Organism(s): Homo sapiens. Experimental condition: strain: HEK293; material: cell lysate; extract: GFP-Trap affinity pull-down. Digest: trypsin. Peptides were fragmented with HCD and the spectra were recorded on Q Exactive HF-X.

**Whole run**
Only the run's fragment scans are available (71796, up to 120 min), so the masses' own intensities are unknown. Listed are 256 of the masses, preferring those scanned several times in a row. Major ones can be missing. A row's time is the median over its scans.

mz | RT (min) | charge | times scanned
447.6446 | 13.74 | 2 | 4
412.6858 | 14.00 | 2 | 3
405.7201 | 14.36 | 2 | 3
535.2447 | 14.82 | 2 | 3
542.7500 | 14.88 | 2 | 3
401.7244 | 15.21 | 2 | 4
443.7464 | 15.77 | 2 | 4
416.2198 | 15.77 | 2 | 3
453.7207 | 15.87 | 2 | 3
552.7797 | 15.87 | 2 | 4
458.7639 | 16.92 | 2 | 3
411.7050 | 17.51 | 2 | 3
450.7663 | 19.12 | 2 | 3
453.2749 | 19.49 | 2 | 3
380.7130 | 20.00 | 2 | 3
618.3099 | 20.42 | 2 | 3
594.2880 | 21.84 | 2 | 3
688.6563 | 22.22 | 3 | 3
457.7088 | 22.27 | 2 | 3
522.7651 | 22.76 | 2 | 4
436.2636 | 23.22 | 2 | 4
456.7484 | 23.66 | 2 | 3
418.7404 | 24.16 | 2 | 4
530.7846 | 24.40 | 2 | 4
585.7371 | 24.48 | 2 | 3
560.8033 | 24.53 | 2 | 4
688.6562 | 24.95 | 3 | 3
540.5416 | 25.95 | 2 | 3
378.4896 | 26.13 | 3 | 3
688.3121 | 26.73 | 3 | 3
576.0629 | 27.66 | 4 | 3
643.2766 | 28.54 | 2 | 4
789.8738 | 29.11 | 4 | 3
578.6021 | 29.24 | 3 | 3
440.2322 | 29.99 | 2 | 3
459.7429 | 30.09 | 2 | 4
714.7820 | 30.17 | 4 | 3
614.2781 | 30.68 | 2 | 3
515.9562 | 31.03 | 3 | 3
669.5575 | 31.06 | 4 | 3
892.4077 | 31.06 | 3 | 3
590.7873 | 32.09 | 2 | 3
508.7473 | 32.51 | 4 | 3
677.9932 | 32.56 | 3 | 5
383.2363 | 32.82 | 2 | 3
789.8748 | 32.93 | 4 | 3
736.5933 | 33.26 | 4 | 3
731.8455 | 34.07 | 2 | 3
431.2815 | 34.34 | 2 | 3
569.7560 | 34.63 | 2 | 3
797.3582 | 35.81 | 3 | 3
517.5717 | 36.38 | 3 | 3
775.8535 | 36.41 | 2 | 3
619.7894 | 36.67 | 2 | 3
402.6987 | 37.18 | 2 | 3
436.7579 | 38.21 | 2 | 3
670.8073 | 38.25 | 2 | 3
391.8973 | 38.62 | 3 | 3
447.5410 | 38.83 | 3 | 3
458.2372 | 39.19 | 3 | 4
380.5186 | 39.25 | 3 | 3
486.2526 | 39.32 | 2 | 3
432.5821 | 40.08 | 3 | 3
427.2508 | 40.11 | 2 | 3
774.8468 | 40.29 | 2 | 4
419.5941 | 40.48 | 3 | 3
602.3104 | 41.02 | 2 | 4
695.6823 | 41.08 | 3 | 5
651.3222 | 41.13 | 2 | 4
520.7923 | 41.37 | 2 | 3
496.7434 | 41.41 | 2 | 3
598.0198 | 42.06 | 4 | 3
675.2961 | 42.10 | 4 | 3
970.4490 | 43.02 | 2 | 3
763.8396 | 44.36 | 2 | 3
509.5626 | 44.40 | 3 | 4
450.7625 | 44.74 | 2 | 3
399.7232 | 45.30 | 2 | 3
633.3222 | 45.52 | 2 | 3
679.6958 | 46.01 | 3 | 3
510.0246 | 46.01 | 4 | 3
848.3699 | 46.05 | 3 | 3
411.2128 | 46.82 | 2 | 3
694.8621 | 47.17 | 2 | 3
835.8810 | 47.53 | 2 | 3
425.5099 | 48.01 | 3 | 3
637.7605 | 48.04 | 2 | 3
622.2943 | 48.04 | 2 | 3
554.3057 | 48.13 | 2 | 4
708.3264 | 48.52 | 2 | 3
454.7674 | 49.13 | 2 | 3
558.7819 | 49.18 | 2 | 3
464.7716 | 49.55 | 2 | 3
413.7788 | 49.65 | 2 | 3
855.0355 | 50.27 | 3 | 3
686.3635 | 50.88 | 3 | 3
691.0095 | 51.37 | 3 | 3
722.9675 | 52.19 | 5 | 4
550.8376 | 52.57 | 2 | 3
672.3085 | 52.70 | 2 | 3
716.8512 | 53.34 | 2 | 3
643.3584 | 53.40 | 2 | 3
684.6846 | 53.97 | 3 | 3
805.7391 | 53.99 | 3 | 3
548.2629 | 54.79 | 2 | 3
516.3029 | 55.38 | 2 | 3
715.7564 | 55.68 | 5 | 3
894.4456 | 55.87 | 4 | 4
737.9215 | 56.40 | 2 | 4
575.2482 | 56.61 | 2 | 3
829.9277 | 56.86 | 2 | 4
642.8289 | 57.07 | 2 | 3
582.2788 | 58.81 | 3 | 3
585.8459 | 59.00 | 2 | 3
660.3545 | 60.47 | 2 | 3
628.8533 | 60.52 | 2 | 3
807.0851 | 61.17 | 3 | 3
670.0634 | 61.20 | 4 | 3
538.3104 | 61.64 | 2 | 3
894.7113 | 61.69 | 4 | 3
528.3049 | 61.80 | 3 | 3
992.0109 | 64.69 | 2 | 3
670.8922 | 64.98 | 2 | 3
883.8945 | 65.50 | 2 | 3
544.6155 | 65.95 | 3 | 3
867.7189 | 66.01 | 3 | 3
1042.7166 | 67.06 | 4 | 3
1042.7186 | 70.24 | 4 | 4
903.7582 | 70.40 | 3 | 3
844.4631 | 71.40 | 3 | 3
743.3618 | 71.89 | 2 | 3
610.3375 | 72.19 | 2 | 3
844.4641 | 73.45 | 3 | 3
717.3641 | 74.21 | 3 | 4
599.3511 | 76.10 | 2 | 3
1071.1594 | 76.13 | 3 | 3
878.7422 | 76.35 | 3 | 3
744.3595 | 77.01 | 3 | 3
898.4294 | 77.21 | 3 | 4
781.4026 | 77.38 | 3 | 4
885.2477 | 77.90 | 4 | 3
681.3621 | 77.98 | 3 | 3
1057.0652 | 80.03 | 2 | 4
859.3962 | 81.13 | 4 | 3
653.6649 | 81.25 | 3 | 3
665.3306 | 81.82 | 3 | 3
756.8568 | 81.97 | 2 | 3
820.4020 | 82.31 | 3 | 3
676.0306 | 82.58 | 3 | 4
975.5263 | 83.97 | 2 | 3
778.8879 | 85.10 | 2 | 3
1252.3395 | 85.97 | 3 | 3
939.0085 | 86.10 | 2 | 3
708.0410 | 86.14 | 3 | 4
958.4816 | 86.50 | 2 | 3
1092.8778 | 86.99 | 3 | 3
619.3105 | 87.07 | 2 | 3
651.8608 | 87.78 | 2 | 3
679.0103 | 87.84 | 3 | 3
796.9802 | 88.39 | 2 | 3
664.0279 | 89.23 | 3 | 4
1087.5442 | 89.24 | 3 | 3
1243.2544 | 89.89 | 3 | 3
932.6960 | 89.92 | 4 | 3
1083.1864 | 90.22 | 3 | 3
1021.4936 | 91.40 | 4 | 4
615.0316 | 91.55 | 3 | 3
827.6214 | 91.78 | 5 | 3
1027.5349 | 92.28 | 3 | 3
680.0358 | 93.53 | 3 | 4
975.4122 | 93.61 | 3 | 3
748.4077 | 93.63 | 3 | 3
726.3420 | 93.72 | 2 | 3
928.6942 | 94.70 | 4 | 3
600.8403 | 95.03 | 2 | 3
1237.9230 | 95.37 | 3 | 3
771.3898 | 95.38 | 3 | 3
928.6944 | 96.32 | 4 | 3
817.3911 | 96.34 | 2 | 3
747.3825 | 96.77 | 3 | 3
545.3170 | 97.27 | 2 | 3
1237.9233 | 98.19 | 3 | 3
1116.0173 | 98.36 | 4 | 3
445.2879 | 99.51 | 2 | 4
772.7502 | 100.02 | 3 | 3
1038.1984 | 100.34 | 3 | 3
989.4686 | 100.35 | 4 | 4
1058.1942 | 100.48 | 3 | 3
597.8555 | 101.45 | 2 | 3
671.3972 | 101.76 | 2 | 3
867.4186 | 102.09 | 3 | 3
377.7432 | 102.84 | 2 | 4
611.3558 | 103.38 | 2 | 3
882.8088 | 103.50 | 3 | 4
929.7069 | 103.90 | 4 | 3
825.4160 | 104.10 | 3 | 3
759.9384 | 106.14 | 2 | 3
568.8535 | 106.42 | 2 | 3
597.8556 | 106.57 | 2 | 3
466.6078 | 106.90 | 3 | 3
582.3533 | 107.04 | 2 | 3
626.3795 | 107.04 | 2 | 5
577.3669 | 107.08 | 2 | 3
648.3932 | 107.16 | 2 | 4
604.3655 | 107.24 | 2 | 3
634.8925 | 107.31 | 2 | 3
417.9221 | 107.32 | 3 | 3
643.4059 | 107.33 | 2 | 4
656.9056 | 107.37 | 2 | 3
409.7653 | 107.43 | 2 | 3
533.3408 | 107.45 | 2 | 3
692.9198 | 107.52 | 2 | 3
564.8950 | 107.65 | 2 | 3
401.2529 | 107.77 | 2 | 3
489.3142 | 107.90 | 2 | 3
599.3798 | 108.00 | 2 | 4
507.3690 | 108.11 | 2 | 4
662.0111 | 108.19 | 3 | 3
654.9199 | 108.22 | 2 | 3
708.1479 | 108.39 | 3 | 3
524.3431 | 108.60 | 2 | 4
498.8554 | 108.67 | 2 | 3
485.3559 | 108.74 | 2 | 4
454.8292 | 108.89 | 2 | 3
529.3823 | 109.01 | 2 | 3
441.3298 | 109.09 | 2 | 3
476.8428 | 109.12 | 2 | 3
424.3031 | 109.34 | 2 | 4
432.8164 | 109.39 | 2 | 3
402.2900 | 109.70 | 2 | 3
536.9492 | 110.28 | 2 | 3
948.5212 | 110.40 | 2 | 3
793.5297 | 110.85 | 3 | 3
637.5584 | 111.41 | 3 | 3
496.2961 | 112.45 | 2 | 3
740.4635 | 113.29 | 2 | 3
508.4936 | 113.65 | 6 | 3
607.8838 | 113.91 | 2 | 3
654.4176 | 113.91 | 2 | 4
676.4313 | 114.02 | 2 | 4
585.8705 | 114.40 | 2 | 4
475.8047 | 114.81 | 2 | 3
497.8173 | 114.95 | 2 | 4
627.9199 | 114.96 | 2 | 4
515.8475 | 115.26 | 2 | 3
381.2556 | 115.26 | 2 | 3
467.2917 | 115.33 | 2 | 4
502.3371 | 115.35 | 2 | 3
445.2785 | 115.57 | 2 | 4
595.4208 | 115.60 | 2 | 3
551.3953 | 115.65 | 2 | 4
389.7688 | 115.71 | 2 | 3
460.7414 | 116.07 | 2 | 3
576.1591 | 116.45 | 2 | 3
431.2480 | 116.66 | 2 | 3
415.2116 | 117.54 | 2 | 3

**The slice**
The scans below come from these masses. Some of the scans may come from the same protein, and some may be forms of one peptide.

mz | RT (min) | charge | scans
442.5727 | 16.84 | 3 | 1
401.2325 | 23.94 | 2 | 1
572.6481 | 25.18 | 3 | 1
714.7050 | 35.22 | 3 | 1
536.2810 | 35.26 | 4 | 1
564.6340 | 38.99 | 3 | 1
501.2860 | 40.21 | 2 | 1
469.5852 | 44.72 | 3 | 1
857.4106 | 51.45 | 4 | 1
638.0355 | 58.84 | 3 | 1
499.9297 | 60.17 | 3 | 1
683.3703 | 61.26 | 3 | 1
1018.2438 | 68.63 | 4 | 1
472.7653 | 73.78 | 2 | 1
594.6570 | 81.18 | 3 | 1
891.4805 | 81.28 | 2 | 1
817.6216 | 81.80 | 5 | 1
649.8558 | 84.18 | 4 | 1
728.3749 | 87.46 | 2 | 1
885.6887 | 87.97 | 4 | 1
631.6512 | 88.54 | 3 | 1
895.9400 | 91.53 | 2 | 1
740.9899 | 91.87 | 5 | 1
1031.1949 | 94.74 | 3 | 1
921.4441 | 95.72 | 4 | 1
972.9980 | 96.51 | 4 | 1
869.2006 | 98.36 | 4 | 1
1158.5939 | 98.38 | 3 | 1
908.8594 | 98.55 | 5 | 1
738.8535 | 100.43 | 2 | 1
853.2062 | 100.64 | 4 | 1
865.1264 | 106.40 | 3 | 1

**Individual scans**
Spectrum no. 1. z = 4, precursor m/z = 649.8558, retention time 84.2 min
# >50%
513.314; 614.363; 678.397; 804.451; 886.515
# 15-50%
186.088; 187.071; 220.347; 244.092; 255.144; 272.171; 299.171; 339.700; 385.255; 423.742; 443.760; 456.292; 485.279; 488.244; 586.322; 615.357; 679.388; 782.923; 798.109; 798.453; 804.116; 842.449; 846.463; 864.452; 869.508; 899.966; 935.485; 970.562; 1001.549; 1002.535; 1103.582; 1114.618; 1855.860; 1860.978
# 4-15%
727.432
Best match: ADPVRPIDPAAWLSHTAALTGALPR (0.99)
Marked peaks:
187.07	b2
255.14	y2-NH3
272.17	y2
299.17	y6-NH3 2+
385.26	y3
456.29	y4
513.31	y5
614.36	y6
727.43	y7
782.92	y15 2+
804.12	y23 3+
804.45	y23 3+ iso1
842.45	y24 3+
864.45	b8
869.51	y9
899.97	b17 2+
935.49	b18 2+
970.56	y10
1103.58	b11

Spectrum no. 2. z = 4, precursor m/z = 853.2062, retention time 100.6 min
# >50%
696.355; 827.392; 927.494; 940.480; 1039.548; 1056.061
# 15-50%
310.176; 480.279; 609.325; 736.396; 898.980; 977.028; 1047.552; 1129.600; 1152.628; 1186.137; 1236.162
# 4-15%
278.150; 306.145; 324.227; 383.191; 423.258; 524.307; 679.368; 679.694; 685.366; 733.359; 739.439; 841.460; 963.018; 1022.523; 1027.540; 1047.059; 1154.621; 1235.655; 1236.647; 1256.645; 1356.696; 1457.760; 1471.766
Best match: SKPIIAEPEIHGAQPLDGVTGFLVLMSEGLYK (0.99)
Marked peaks:
306.15	internal-TGF
310.18	y2
324.23	internal-PII
383.19	internal-PLDG
423.26	y3
480.28	y4
524.31	internal-PIIAE
609.33	y5
685.37	b20 3+
696.36	y6
736.40	b14 2+
739.44	b7
827.39	y7
841.46	b16 2+
898.98	b17 2+
927.49	b18 2+
940.48	y8
977.03	b19 2+
1022.52	y9-NH3
1027.54	b20 2+
1039.55	y9
1047.06	b21-H2O 2+
1047.55	b21-NH3 2+
1056.06	b21 2+
1129.60	b22 2+
1152.63	y10
1186.14	b23 2+
1235.66	b24 2+
1236.16	b24 2+ iso1
1457.76	y13
1471.77	b14

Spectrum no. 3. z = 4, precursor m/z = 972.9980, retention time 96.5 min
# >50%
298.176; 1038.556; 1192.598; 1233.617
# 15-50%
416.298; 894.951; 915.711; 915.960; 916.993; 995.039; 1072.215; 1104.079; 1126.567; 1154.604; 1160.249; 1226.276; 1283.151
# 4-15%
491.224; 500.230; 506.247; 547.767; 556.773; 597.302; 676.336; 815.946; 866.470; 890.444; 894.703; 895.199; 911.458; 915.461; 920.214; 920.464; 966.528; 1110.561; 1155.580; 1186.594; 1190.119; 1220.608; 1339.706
Best match: LPTPTYGDLN(+0.98)HLVSATMSGVTTCLRFPGQLNADLRK selected as M+1 (0.80) or LPTPTYGDLNHLVSATMSGVTTCLRFPGQLNADLRK selected as M+2 (0.05)
The 1 Da shift has two readings: isotope or deamidation.
Marked peaks for the leading candidate:
416.30	y3
815.95	y14 2+
866.47	y15 2+
894.95	y33 4+
895.20	y33 4+ iso1
916.99	y16 2+
920.21	y34 4+
920.46	y34 4+ iso1
966.53	y17 2+
995.04	y18 2+
1038.56	y19 2+
1104.08	y20 2+
1154.60	y21 2+
1190.12	y22 2+
1339.71	y25 2+

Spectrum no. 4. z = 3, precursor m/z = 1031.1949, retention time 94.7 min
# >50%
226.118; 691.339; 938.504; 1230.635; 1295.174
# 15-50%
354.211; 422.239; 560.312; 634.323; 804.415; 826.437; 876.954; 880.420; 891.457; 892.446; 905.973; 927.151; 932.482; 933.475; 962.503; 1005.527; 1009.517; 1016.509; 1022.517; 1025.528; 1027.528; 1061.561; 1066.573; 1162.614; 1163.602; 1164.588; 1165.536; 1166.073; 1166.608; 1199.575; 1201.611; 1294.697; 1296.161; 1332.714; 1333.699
Best match: YDPQKEAELRTWIEGLTGLSIGPDFQK (0.90)
Marked peaks:
354.21	internal-PQK
422.24	y3
634.32	y5
691.34	y6
804.42	y7
880.42	b14 2+
891.46	y8
938.50	y25 3+
1025.53	parent-NH3 3+
1061.56	y10
1162.61	y11
1230.64	b10
1294.70	y23 2+
1332.71	y13

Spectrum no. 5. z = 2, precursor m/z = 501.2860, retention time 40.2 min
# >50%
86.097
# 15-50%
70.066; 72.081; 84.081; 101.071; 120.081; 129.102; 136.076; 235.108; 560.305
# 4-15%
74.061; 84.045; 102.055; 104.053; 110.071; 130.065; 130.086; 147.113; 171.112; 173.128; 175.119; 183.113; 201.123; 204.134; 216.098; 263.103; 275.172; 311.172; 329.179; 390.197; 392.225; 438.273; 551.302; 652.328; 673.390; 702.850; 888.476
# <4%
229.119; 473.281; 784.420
Best match: LSQLGLDAGK (0.99)
Marked peaks:
84.05	imm Q-NH3
84.08	imm K-NH3
86.10	imm L/I
101.07	imm Q
129.10	y1-H2O
130.09	y1-NH3
147.11	y1
173.13	a2
183.11	b2-H2O
201.12	b2
204.13	y2
275.17	y3
311.17	b3-H2O
329.18	b3
390.20	y4
392.23	y8-H2O 2+
560.31	y6
673.39	y7
784.42	y8-NH3
888.48	y9

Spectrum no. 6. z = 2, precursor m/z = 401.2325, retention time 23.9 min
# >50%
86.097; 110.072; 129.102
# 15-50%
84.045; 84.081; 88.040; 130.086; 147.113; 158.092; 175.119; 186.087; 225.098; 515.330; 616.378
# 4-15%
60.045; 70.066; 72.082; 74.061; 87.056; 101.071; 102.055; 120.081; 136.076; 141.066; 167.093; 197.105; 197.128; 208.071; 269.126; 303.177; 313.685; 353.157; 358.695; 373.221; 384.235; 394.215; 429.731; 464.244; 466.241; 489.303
Best match: NATLVAGR (0.99)
Marked peaks:
72.08	imm V
74.06	imm T
86.10	imm L/I
87.06	a1
158.09	a2
175.12	y1
186.09	b2
269.13	b3-H2O
303.18	y3
384.24	y4-H2O
515.33	y5
616.38	y6

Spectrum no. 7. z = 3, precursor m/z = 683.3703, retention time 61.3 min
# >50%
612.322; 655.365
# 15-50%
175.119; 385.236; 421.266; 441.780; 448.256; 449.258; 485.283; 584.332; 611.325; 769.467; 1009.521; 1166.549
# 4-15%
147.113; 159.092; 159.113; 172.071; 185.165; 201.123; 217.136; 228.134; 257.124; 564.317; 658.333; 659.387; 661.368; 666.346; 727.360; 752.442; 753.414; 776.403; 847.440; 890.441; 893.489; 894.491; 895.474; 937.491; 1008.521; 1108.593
Best match: LQREAEYFELPELVRR (0.90)
Marked peaks:
175.12	y1
385.24	y6 2+
441.78	y7 2+
661.37	y10 2+
752.44	y6-NH3
769.47	y6
890.44	b7
895.47	y14-NH3 2+
937.49	b15 2+
1166.55	b9

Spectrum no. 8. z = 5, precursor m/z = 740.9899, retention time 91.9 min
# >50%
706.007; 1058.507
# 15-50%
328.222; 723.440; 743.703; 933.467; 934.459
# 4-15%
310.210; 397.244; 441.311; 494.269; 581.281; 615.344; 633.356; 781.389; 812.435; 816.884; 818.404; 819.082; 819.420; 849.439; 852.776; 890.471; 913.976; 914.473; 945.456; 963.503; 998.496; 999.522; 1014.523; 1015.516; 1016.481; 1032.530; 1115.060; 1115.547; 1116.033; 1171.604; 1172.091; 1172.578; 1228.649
Best match: TLLSFAQGDVITLLIPEEKDGWLYGEHDVSKAR (0.90)
Marked peaks:
310.21	b3-H2O
328.22	b3
397.24	b4-H2O
581.28	y10 2+
615.34	b6-H2O
633.36	b6
706.01	y18 3+
743.70	y19 3+
781.39	y20 3+
812.44	y7
816.88	y14 2+
819.08	y21 3+
819.42	y21 3+ iso1
852.78	y22 3+
890.47	y23 3+
933.47	b9
945.46	y16 2+
998.50	y9
1014.52	b10-H2O
1015.52	b10-NH3
1032.53	b10
1058.51	y18 2+
1115.06	y19 2+
1171.60	y20 2+
1228.65	b12-H2O

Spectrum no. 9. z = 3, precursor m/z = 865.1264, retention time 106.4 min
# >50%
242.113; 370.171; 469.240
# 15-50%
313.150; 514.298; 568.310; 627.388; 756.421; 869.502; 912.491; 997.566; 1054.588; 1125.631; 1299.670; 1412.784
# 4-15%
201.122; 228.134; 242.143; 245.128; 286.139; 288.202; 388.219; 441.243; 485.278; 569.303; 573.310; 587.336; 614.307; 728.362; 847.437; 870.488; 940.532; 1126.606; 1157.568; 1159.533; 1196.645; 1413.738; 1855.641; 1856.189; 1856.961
Best match: (+42.01)-AQAGVVGEVTQVLCAAGGALELPELR (0.99)
Marked peaks:
201.12	internal-VT
228.13	internal-QV
242.11	b2
286.14	internal-VGE
288.20	y2
313.15	b3
370.17	b4
441.24	a5
469.24	b5
514.30	y4
568.31	b6
627.39	y5
756.42	y6
869.50	y7
940.53	y8
997.57	y9
1054.59	y10
1125.63	y11
1196.65	y12
1299.67	y13

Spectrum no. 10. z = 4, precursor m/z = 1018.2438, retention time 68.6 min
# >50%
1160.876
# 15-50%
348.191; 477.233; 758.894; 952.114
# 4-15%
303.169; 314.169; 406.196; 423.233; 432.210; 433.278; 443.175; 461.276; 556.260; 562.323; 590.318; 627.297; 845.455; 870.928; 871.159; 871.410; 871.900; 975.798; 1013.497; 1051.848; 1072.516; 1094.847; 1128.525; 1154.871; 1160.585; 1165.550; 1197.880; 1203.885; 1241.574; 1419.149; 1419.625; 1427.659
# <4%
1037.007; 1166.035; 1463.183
Best match: ALYLEPTEDLAPAQEVGEAPSQEDERSALDVASEQRR (0.90)
Marked peaks:
348.19	b3
406.20	internal-YLE
423.23	y7 2+
433.28	a4
443.18	internal-PTED
461.28	b4
556.26	internal-PTEDL
562.32	a5
590.32	b5
627.30	internal-PTEDLA
758.89	y13 2+
845.46	y7
952.11	y26 3+
975.80	y27 3+
1013.50	y28 3+
1037.01	y18 2+
1051.85	y29 3+
1072.52	y19 2+
1094.85	y30 3+
1128.53	y31 3+
1160.88	y32 3+
1165.55	y21 2+
1203.89	y33 3+
1241.57	y34 3+
1419.15	y26-NH3 2+
1427.66	y26 2+
1463.18	y27 2+

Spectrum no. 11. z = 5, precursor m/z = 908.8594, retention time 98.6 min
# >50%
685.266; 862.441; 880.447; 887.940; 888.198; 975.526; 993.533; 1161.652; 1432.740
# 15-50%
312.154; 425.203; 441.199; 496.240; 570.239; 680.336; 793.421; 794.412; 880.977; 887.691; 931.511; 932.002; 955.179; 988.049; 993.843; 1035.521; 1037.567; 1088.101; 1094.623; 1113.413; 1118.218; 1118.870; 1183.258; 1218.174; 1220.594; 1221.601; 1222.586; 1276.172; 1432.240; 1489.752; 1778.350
Best match: ISHLNDLSIPVDEEDPSEDIFTVLTAEEKQRLEELQLFK (0.90)
Marked peaks:
312.15	internal-PVD
441.20	internal-PVDE
570.24	internal-PVDEE
680.34	b6
685.27	internal-PVDEED
793.42	b7
862.44	b8-H2O
880.45	b8
880.98	y14 2+
887.94	b16 2+
931.51	y15 2+
955.18	y24 3+
975.53	b9-H2O
988.05	y16 2+
993.53	b9
1037.57	y17 2+
1088.10	y18 2+
1161.65	y19 2+
1183.26	y30 3+
1218.17	y20 2+
1432.24	y24 2+
1432.74	y24 2+ iso1
1489.75	y25 2+

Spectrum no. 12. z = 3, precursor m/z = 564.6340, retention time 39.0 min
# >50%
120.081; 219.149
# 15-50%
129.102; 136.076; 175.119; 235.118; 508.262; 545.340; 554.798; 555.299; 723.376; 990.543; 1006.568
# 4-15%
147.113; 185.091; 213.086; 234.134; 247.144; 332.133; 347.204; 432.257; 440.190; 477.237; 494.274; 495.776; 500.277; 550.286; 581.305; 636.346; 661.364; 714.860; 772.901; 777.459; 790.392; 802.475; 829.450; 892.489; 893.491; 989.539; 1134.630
Best match: FVSSHQGFSGILKER (0.99)
Marked peaks:
120.08	imm F
175.12	y1
219.15	a2
247.14	b2
432.26	y3
440.19	internal-SSHQ
545.34	y4
636.35	y11 2+
714.86	y13-NH3 2+
723.38	y13 2+
802.48	y7
989.54	y9-NH3
1006.57	y9
1134.63	y10

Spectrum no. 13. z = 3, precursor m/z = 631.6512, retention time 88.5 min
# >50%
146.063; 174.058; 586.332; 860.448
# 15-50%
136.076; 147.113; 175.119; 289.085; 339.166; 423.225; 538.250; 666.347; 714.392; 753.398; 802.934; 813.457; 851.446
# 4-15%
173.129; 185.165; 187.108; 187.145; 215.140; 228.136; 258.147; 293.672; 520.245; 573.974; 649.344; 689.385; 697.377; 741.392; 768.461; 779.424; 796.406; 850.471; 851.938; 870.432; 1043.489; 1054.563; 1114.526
Best match: (+42.01)-MDVERLQEALKDFEK (0.99)
Marked peaks:
146.06	a1
147.11	y1
174.06	b1
258.15	y2-H2O
289.09	b2
423.23	y3
520.25	y4-H2O
538.25	y4
666.35	y5
753.40	y12 2+
779.42	y6
802.93	y13 2+
850.47	y7
851.45	y14-H2O 2+
851.94	y14-NH3 2+
860.45	y14 2+
1043.49	b8
1114.53	b9

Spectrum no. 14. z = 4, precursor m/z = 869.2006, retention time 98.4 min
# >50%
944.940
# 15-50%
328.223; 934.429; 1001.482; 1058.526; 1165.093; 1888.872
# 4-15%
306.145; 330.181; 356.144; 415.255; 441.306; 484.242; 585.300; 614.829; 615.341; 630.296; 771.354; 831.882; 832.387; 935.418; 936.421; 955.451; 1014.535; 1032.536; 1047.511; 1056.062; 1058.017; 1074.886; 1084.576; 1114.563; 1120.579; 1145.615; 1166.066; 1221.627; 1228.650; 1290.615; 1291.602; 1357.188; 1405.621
Compared with scan 8, this peptide measures about 227.14 Da lighter. Recurring here: that scan's b3 and b10. Shifted by that mass, divided by the ion's charge: that scan's y7 to 585.30 (y5 here), y9 to 771.35 (y7 here), y16 2+ to 831.88 (y14 2+ here), y18 2+ to 944.94 (y16 2+ here), y18 3+ to 630.30 (y16 3+ here).
Best match: TLLSFAQGDVITLLIPEEKDGWLYGEHDVSK (0.99)
Marked peaks:
306.15	internal-SFA
328.22	b3
356.14	internal-PEE
415.26	b4
441.31	internal-ITLL
484.24	internal-PEEK
585.30	y5
615.34	b6-H2O
630.30	y16 3+
771.35	y7
831.88	y14 2+
832.39	y14 2+ iso1
934.43	y8
936.42	y16-NH3 2+
944.94	y16 2+
1001.48	y17 2+
1014.54	b10-H2O
1032.54	b10
1047.51	y9
1058.02	y18 2+
1058.53	y18 2+ iso1
1114.56	y19 2+
1145.62	b11
1165.09	y20 2+
1221.63	y21 2+
1228.65	b12-H2O
1290.62	y11
1357.19	y24 2+
1405.62	y12
1888.87	y16

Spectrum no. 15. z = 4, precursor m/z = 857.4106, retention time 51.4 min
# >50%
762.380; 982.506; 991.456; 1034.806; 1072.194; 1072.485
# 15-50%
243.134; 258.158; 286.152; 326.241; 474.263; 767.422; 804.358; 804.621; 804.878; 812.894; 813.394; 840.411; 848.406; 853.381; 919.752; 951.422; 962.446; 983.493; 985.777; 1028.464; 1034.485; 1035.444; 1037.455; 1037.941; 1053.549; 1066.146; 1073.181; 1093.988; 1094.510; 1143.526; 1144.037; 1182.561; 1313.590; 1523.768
Best match: VLLESGASIEDHNENGHTPLMEAGSAGHVEVAR (0.90)
Marked peaks:
326.24	b3
474.26	y4
762.38	y15 2+
767.42	y7
804.88	b15 2+
812.89	y16 2+
813.39	y16 2+ iso1
919.75	y26 3+
962.45	y28 3+
982.51	y10
991.46	y29 3+
1034.49	y30 3+
1053.55	y11
1523.77	y15

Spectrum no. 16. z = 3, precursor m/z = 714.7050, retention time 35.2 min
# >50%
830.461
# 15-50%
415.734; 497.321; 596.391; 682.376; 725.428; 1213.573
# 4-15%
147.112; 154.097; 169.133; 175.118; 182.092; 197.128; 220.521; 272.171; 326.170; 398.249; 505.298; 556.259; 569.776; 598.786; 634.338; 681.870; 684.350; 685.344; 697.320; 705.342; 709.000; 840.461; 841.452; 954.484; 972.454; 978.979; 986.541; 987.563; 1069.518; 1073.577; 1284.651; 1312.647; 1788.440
Best match: RGALVVEDNDSGVPVEETKK (0.99)
Marked peaks:
147.11	y1
169.13	internal-VP-CO
197.13	internal-VP
326.17	internal-PVE
398.25	b4
415.73	y7 2+
497.32	b5
505.30	y4
556.26	internal-PVEET
569.78	b11-H2O 2+
596.39	b6
598.79	b12-NH3 2+
634.34	y5
684.35	internal-PVEETK
705.34	b14 2+
725.43	b7
830.46	y7
840.46	b8
954.48	b9
986.54	y9
1069.52	b10
1073.58	y10
1213.57	b12
1284.65	y12-H2O
1312.65	b13

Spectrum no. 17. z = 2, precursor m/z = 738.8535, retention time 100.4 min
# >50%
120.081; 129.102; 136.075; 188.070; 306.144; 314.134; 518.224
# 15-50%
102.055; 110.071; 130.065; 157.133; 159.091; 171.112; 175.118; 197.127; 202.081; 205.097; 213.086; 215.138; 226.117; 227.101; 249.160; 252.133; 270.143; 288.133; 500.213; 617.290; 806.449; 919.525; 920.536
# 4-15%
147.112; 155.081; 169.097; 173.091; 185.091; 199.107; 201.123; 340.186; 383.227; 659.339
Best match: NSPATLFEVPDTW (0.90)
Marked peaks:
102.06	imm E
120.08	imm F
159.09	imm W
202.08	b2
205.10	y1
252.13	internal-PAT-H2O
270.14	internal-PAT
288.13	y2-H2O
306.14	y2
314.13	internal-PDT
383.23	internal-PATL
500.21	y4-H2O
518.22	y4
617.29	y5
659.34	internal-PATLFE

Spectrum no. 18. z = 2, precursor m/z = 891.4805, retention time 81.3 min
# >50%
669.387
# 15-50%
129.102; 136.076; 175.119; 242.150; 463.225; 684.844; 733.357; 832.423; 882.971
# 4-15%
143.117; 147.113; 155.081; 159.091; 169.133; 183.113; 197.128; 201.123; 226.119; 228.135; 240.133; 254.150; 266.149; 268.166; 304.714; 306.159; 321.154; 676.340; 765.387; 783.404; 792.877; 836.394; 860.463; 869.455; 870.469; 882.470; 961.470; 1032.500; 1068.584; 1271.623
Best match: ISEDLRATLNAFLYR (0.90)
Marked peaks:
136.08	imm Y
175.12	y1
183.11	b2-H2O
201.12	b2
321.15	y2-NH3
669.39	y11 2+
882.47	parent-H2O 2+
882.97	parent-NH3 2+
1068.58	y9

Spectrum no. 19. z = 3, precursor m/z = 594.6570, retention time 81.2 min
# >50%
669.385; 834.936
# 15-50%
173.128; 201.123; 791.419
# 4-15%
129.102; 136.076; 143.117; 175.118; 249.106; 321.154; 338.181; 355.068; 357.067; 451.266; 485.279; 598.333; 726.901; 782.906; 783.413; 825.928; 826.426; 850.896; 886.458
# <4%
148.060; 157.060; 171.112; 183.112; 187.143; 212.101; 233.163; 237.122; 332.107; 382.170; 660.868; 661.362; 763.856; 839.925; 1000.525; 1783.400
Best match: ISEDLRATLNAFLYR (0.99)
Marked peaks:
136.08	imm Y
173.13	a2
175.12	y1
183.11	b2-H2O
201.12	b2
321.15	y2-NH3
332.11	internal-SED
338.18	y2
451.27	y3
598.33	y4
660.87	y11-NH3 2+
726.90	y12 2+
782.91	y13-NH3 2+
783.41	y6
791.42	y13 2+
825.93	y14-H2O 2+
826.43	y14-NH3 2+
834.94	y14 2+
886.46	b8

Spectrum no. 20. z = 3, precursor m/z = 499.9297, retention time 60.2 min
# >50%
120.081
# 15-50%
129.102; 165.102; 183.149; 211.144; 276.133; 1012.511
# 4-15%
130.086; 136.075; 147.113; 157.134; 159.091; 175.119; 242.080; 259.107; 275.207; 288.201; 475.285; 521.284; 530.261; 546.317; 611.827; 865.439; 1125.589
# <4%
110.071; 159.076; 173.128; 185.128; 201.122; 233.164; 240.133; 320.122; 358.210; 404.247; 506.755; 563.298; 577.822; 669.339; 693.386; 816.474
Best match: FQPLFGDFAAEKK (0.99)
Marked peaks:
120.08	imm F
129.10	y1-H2O
130.09	y1-NH3
147.11	y1
183.15	internal-PL-CO
211.14	internal-PL
259.11	b2-NH3
275.21	y2
276.13	b2
320.12	internal-FGD
358.21	internal-PLF
404.25	y3
475.29	y4
506.76	y9 2+
530.26	internal-PLFGD
546.32	y5
563.30	y10 2+
611.83	y11 2+
693.39	y6
865.44	y8
1012.51	y9
1125.59	y10

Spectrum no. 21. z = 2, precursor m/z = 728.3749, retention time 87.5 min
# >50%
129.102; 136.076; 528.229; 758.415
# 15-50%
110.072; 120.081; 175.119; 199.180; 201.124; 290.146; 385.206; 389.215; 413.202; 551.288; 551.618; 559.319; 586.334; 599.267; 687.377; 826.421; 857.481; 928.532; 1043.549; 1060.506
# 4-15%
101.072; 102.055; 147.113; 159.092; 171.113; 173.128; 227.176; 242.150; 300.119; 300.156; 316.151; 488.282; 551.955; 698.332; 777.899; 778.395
Best match: (-17.03)-QTSLDAVAQAVVDR (0.99)
Marked peaks:
101.07	imm Q
171.11	internal-AV
173.13	internal-SL-CO
175.12	y1
201.12	internal-SL
242.15	internal-AVA
290.15	y2
300.12	b3
300.16	internal-LDA
316.15	internal-SLD
385.21	a4
389.22	y3
413.20	b4
488.28	y4
528.23	b5
559.32	y5
599.27	b6
687.38	y6
698.33	b7
758.42	y7
857.48	y8
1043.55	y10

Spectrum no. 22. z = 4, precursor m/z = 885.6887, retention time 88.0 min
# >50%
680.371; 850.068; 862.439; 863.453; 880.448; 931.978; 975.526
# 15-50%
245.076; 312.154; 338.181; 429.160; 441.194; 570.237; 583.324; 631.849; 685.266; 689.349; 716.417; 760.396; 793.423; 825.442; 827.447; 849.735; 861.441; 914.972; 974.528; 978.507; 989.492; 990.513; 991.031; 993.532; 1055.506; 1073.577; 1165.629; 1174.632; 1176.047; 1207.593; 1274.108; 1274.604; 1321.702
Relative to scan 11, this peptide measures about 1000.53 Da lighter. Recurring here: that scan's b7, b8 and b9. Shifted by that mass, divided by the ion's charge: that scan's y24 2+ to 931.98 (y16 2+ here), y25 2+ to 989.49 (y17 2+ here), y30 3+ to 849.74 (y22 3+ here).
Best match: ISHLNDLSIPVDEEDPSEDIFTVLTAEEKQR (0.90)
Marked peaks:
245.08	internal-DE
312.15	internal-PVD
338.18	b3
429.16	internal-EDPS
441.19	internal-PVDE
570.24	internal-PVDEE
685.27	internal-PVDEED
689.35	y5
760.40	y6
793.42	b7
849.74	y22 3+
850.07	y22 3+ iso1
861.44	y7
862.44	b8-H2O
880.45	b8
931.98	y16 2+
974.53	y8
975.53	b9-H2O
989.49	y17 2+
993.53	b9
1073.58	y9
1174.63	y10
1176.05	y20 2+
1274.11	y22 2+
1274.60	b23-H2O 2+
1321.70	y11

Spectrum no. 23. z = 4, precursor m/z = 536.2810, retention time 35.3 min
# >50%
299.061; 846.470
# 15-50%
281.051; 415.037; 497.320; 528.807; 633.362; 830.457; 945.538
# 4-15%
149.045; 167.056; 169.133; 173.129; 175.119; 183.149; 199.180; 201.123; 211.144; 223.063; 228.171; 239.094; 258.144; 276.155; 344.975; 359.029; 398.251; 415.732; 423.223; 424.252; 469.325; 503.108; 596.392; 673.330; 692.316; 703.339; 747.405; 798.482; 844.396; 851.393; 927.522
Same neutral mass as scan 16, in a different charge state and at about the same time. Shared peaks include that scan's b4, b5, b6, y7 and y7 2+.
Best match: RGALVVEDNDSGVPVEETKK (0.60)
Marked peaks:
398.25	b4
415.73	y7 2+
469.33	a5
497.32	b5
596.39	b6
830.46	y7

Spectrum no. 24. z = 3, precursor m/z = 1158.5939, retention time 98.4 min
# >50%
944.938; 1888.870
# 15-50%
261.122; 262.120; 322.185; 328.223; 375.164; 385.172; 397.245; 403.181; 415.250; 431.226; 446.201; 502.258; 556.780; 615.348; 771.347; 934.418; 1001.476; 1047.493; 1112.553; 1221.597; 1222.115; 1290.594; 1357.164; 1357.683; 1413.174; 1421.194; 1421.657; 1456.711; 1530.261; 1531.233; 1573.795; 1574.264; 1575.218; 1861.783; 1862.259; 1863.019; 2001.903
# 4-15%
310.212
Same neutral mass as scan 14, at another charge and at about the same time. Recurring here: that scan's y7, y8, y9, y11, y16, y16 2+, y17 2+ and y24 2+.
Best match: TLLSFAQGDVITLLIPEEKDGWLYGEHDVSK (0.90)
Marked peaks:
310.21	b3-H2O
328.22	b3
397.25	b4-H2O
415.25	b4
615.35	b6-H2O
771.35	y7
934.42	y8
944.94	y16 2+
1001.48	y17 2+
1047.49	y9
1221.60	y21 2+
1290.59	y11
1357.16	y24 2+
1421.19	y25 2+
1456.71	y26 2+
1530.26	y27 2+
1573.80	y28 2+
1888.87	y16
2001.90	y17

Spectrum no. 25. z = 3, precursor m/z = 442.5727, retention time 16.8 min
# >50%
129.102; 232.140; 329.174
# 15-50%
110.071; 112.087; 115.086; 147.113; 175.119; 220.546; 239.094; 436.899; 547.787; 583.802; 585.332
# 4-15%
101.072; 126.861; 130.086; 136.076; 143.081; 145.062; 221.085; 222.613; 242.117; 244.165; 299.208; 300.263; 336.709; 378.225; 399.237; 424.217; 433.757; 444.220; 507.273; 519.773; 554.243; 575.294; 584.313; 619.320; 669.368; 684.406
Best match: AAQRLEGRPDGR (0.90)
Marked peaks:
101.07	imm Q
112.09	imm R-NH3
115.09	a2
143.08	b2
175.12	y1
222.61	y4 2+
232.14	y2
329.17	y6 2+
399.24	internal-RLE
436.90	parent-NH3 3+
444.22	y4
519.77	y9-NH3 2+
547.79	b10 2+
583.80	y10-NH3 2+
619.32	y11-NH3 2+
669.37	b6

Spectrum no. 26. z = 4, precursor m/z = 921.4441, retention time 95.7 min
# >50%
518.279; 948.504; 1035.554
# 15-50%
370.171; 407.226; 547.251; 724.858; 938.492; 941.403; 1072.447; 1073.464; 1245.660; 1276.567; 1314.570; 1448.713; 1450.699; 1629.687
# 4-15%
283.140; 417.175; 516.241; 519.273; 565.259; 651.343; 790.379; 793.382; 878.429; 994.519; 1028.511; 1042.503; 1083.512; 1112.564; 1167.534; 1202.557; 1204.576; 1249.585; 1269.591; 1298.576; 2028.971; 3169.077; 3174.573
Best match: GATATYIEEDDVNNYSIHDVVMPLPGFDVIYPK (0.60)
Marked peaks:
283.14	b4-H2O
407.23	y3
417.18	internal-PGFD
516.24	internal-PGFDV
518.28	y9 2+
547.25	b6-H2O
565.26	b6
938.49	y8
1035.55	y9

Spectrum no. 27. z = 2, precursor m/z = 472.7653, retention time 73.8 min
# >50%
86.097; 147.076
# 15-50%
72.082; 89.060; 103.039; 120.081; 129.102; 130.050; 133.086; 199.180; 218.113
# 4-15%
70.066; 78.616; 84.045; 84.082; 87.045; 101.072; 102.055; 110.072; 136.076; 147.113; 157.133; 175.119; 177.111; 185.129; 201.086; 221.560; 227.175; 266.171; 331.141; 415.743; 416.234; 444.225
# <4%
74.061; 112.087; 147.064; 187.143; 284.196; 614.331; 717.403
Best match: LACGVIGIAQ (0.99)
Marked peaks:
72.08	imm V
84.05	imm Q-NH3
86.10	imm L/I
101.07	imm Q
130.05	y1-NH3
147.08	y1
157.13	a2
185.13	b2
201.09	y2-NH3
218.11	y2
284.20	internal-IGI
331.14	internal-ACGV
416.23	a5
444.23	b5
614.33	b7

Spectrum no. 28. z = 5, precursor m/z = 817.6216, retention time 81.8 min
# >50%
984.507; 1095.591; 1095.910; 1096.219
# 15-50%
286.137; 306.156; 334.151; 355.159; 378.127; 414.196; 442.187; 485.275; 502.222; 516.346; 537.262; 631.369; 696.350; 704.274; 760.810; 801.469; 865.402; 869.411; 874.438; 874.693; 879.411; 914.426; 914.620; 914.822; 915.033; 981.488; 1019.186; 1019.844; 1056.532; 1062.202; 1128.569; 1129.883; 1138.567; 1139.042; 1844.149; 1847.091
Best match: STVDGLQVTQLNVDHTTENEDELFRLSQLGLDAGKIK (0.60)
Marked peaks:
442.19	b5-H2O
516.35	y5
631.37	y6
801.47	y8
981.49	y26 3+
1019.19	y27 3+
1128.57	y30 3+

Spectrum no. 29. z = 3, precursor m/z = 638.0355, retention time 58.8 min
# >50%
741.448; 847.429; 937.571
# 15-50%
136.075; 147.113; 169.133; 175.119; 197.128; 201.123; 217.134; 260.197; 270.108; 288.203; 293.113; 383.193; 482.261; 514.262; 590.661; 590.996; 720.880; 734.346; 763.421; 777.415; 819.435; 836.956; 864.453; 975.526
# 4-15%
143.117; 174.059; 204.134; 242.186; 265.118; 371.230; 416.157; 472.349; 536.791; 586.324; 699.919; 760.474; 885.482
Best match: RIEDYGLKPVPGDLVLK (0.99)
Marked peaks:
136.08	imm Y
147.11	y1
169.13	internal-PV-CO
197.13	internal-PV
242.19	y2-H2O
260.20	y2
270.11	internal-PGD
371.23	y7 2+
383.19	internal-PGDL
472.35	y4
482.26	internal-PGDLV
514.26	b4
536.79	b9 2+
586.32	b10 2+
699.92	y13 2+
720.88	b13 2+
734.35	b6
741.45	y7
777.42	b14 2+
819.44	a7
847.43	b7
937.57	y9
975.53	b8

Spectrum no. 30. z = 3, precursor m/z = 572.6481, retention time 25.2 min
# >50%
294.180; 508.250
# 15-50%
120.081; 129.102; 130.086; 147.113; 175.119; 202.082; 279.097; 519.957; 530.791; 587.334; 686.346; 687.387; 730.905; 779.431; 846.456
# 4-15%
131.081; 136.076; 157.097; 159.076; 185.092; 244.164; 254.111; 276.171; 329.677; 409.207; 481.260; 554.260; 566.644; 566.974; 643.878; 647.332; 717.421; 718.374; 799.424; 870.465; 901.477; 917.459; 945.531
Best match: GTPSSLLVSTAPHHRR (0.99)
Marked peaks:
131.08	a2
159.08	b2
175.12	y1
481.26	y8 2+
519.96	y14 3+
530.79	y9 2+
566.64	parent-H2O 3+
566.97	parent-NH3 3+
587.33	y10 2+
643.88	y11 2+
687.39	y12 2+
730.91	y13 2+
779.43	y14 2+
Likely interfering peptide: ASREEILAQAKENEK (3+), giving y1 147.11, y5 647.33, b6 686.35, y6 718.37, b7 799.42, b8 870.47

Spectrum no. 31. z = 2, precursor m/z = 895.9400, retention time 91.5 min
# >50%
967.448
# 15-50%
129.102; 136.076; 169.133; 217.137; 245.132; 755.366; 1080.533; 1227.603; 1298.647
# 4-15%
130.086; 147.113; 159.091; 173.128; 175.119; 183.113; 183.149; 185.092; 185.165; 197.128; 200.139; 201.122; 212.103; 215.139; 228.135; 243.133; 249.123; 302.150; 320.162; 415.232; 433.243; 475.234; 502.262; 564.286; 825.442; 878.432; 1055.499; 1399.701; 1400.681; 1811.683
Best match: LMFTAFLPDSTGSFTR (0.99)
Marked peaks:
175.12	y1
217.14	a2
245.13	b2
249.12	internal-FT
302.15	internal-FTA-H2O
320.16	internal-FTA
433.24	internal-TAFL
475.23	b4-H2O
564.29	b5
755.37	y7
967.45	y9
1080.53	y10
1227.60	y11
1298.65	y12

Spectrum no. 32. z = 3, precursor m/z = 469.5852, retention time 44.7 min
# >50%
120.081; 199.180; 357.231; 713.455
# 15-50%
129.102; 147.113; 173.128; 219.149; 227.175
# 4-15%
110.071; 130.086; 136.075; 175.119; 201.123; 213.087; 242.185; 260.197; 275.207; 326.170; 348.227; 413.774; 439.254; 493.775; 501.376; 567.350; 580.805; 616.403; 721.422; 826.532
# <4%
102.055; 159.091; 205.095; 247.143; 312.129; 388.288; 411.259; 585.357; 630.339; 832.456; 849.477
Relative to scan 12, this peptide measures about 285.15 Da lighter. Recurring here: scan 12's b2. Shifted by that mass, divided by the ion's charge: scan 12's y3 to 147.11 (y1 here), y4 to 260.20 (y2 here), y9 to 721.42 (y7 here), y10 to 849.48 (y8 here), y11 2+ to 493.78 (y9 2+ here).
Best match: FVSSHQGFSGILK (0.99)
Marked peaks:
110.07	imm H
120.08	imm F
129.10	y1-H2O
130.09	y1-NH3
147.11	y1
219.15	a2
242.19	y2-H2O
247.14	b2
260.20	y2
312.13	internal-SSH
493.78	y9 2+
580.81	y11 2+
630.34	y12 2+
721.42	y7
832.46	y8-NH3
849.48	y8
Likely interfering peptide: ILPDILKK (2+), giving b2 227.18, y2 275.21, y3 388.29, b4 439.25, y4 501.38, y5 616.40, y6 713.46

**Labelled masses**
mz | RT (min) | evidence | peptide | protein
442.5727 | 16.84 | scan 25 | AAQRLEGRPDGR | SBF1
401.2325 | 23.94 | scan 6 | NATLVAGR | ATAD3A
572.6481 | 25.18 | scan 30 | GTPSSLLVSTAPHHRR | SBF1
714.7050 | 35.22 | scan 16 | RGALVVEDNDSGVPVEETKK | PUS7
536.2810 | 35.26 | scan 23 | RGALVVEDNDSGVPVEETKK (uncertain) | PUS7, if the peptide is right
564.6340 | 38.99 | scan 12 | FVSSHQGFSGILKER | PUS7
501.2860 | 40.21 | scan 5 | LSQLGLDAGK | TAB1
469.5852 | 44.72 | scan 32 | FVSSHQGFSGILK | PUS7
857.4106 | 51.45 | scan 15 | VLLESGASIEDHNENGHTPLMEAGSAGHVEVAR | ANKRD17
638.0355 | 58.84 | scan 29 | RIEDYGLKPVPGDLVLK | PUS7
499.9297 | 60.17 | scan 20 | FQPLFGDFAAEKK | RRS1
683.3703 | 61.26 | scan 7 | LQREAEYFELPELVRR | KCTD12
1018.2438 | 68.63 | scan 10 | ALYLEPTEDLAPAQEVGEAPSQEDERSALDVASEQRR | SBF1
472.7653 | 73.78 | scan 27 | LACGVIGIAQ | SOD1
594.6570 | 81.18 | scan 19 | ISEDLRATLNAFLYR | ATAD3A (or a close relative)
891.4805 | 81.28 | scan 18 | ISEDLRATLNAFLYR | ATAD3A (or a close relative)
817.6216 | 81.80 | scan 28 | STVDGLQVTQLNVDHTTENEDELFRLSQLGLDAGKIK (uncertain) | TAB1, if the peptide is right
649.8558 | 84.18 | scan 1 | ADPVRPIDPAAWLSHTAALTGALPR | DVL1
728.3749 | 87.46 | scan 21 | (-17.03)-QTSLDAVAQAVVDR | TAB1
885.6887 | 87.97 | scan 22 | ISHLNDLSIPVDEEDPSEDIFTVLTAEEKQR | PUS7
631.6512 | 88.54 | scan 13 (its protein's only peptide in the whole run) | (+42.01)-MDVERLQEALKDFEK | PPP4R2 (rests on one peptide)
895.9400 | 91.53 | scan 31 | LMFTAFLPDSTGSFTR | NFKB1
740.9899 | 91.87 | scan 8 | TLLSFAQGDVITLLIPEEKDGWLYGEHDVSKAR | BAIAP2L1
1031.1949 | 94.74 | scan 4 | YDPQKEAELRTWIEGLTGLSIGPDFQK | CNN2
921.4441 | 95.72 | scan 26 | GATATYIEEDDVNNYSIHDVVMPLPGFDVIYPK (uncertain) | PUS7, if the peptide is right
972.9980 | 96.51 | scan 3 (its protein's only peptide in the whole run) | LPTPTYGDLN(+0.98)HLVSATMSGVTTCLRFPGQLNADLRK selected as M+1 (uncertain) | TUBB8 (or a close relative) (rests on one peptide)
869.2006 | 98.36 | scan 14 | TLLSFAQGDVITLLIPEEKDGWLYGEHDVSK | BAIAP2L1
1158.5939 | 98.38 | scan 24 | TLLSFAQGDVITLLIPEEKDGWLYGEHDVSK | BAIAP2L1
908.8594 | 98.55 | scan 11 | ISHLNDLSIPVDEEDPSEDIFTVLTAEEKQRLEELQLFK | PUS7
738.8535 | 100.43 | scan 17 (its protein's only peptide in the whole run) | NSPATLFEVPDTW | PARN (rests on one peptide)
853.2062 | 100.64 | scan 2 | SKPIIAEPEIHGAQPLDGVTGFLVLMSEGLYK | TAB1
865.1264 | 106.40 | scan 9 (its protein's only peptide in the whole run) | (+42.01)-AQAGVVGEVTQVLCAAGGALELPELR | PARP12 (rests on one peptide)

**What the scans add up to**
- Scans 2, 5 and 21: 3 peptides of TGF-beta-activated kinase 1 and MAP3K7-binding protein 1 (TAB1, Q15750). These scans cover residues 218-227, 263-294 and 320-333 of its 504 residues. Scan 28 may belong here too.
- Scans 6, 18 and 19: 2 peptides of ATPase family AAA domain-containing protein 3A (ATAD3A, Q9NVI7). These scans cover residues 266-273 and 425-439 of its 586 residues. 1 of the peptides could also come from a close relative.
- Scans 8, 14 and 24: 2 peptides of BAR/IMD domain-containing adapter protein 2-like 1 (BAIAP2L1, Q9UHR4). These scans cover residues 357-389 of its 511 residues.
- Scans 10, 25 and 30: 3 peptides of Myotubularin-related protein 5 (SBF1, O95248). These scans cover residues 697-733 and 1681-1708 of its 1868 residues.
- Scans 11, 12, 16, 22, 29 and 32: 6 peptides of Pseudouridylate synthase 7 homolog (PUS7, Q96PZ0). These scans cover residues 13-32, 119-133, 148-186 and 491-507 of its 661 residues. Scans 23 and 26 may belong here too.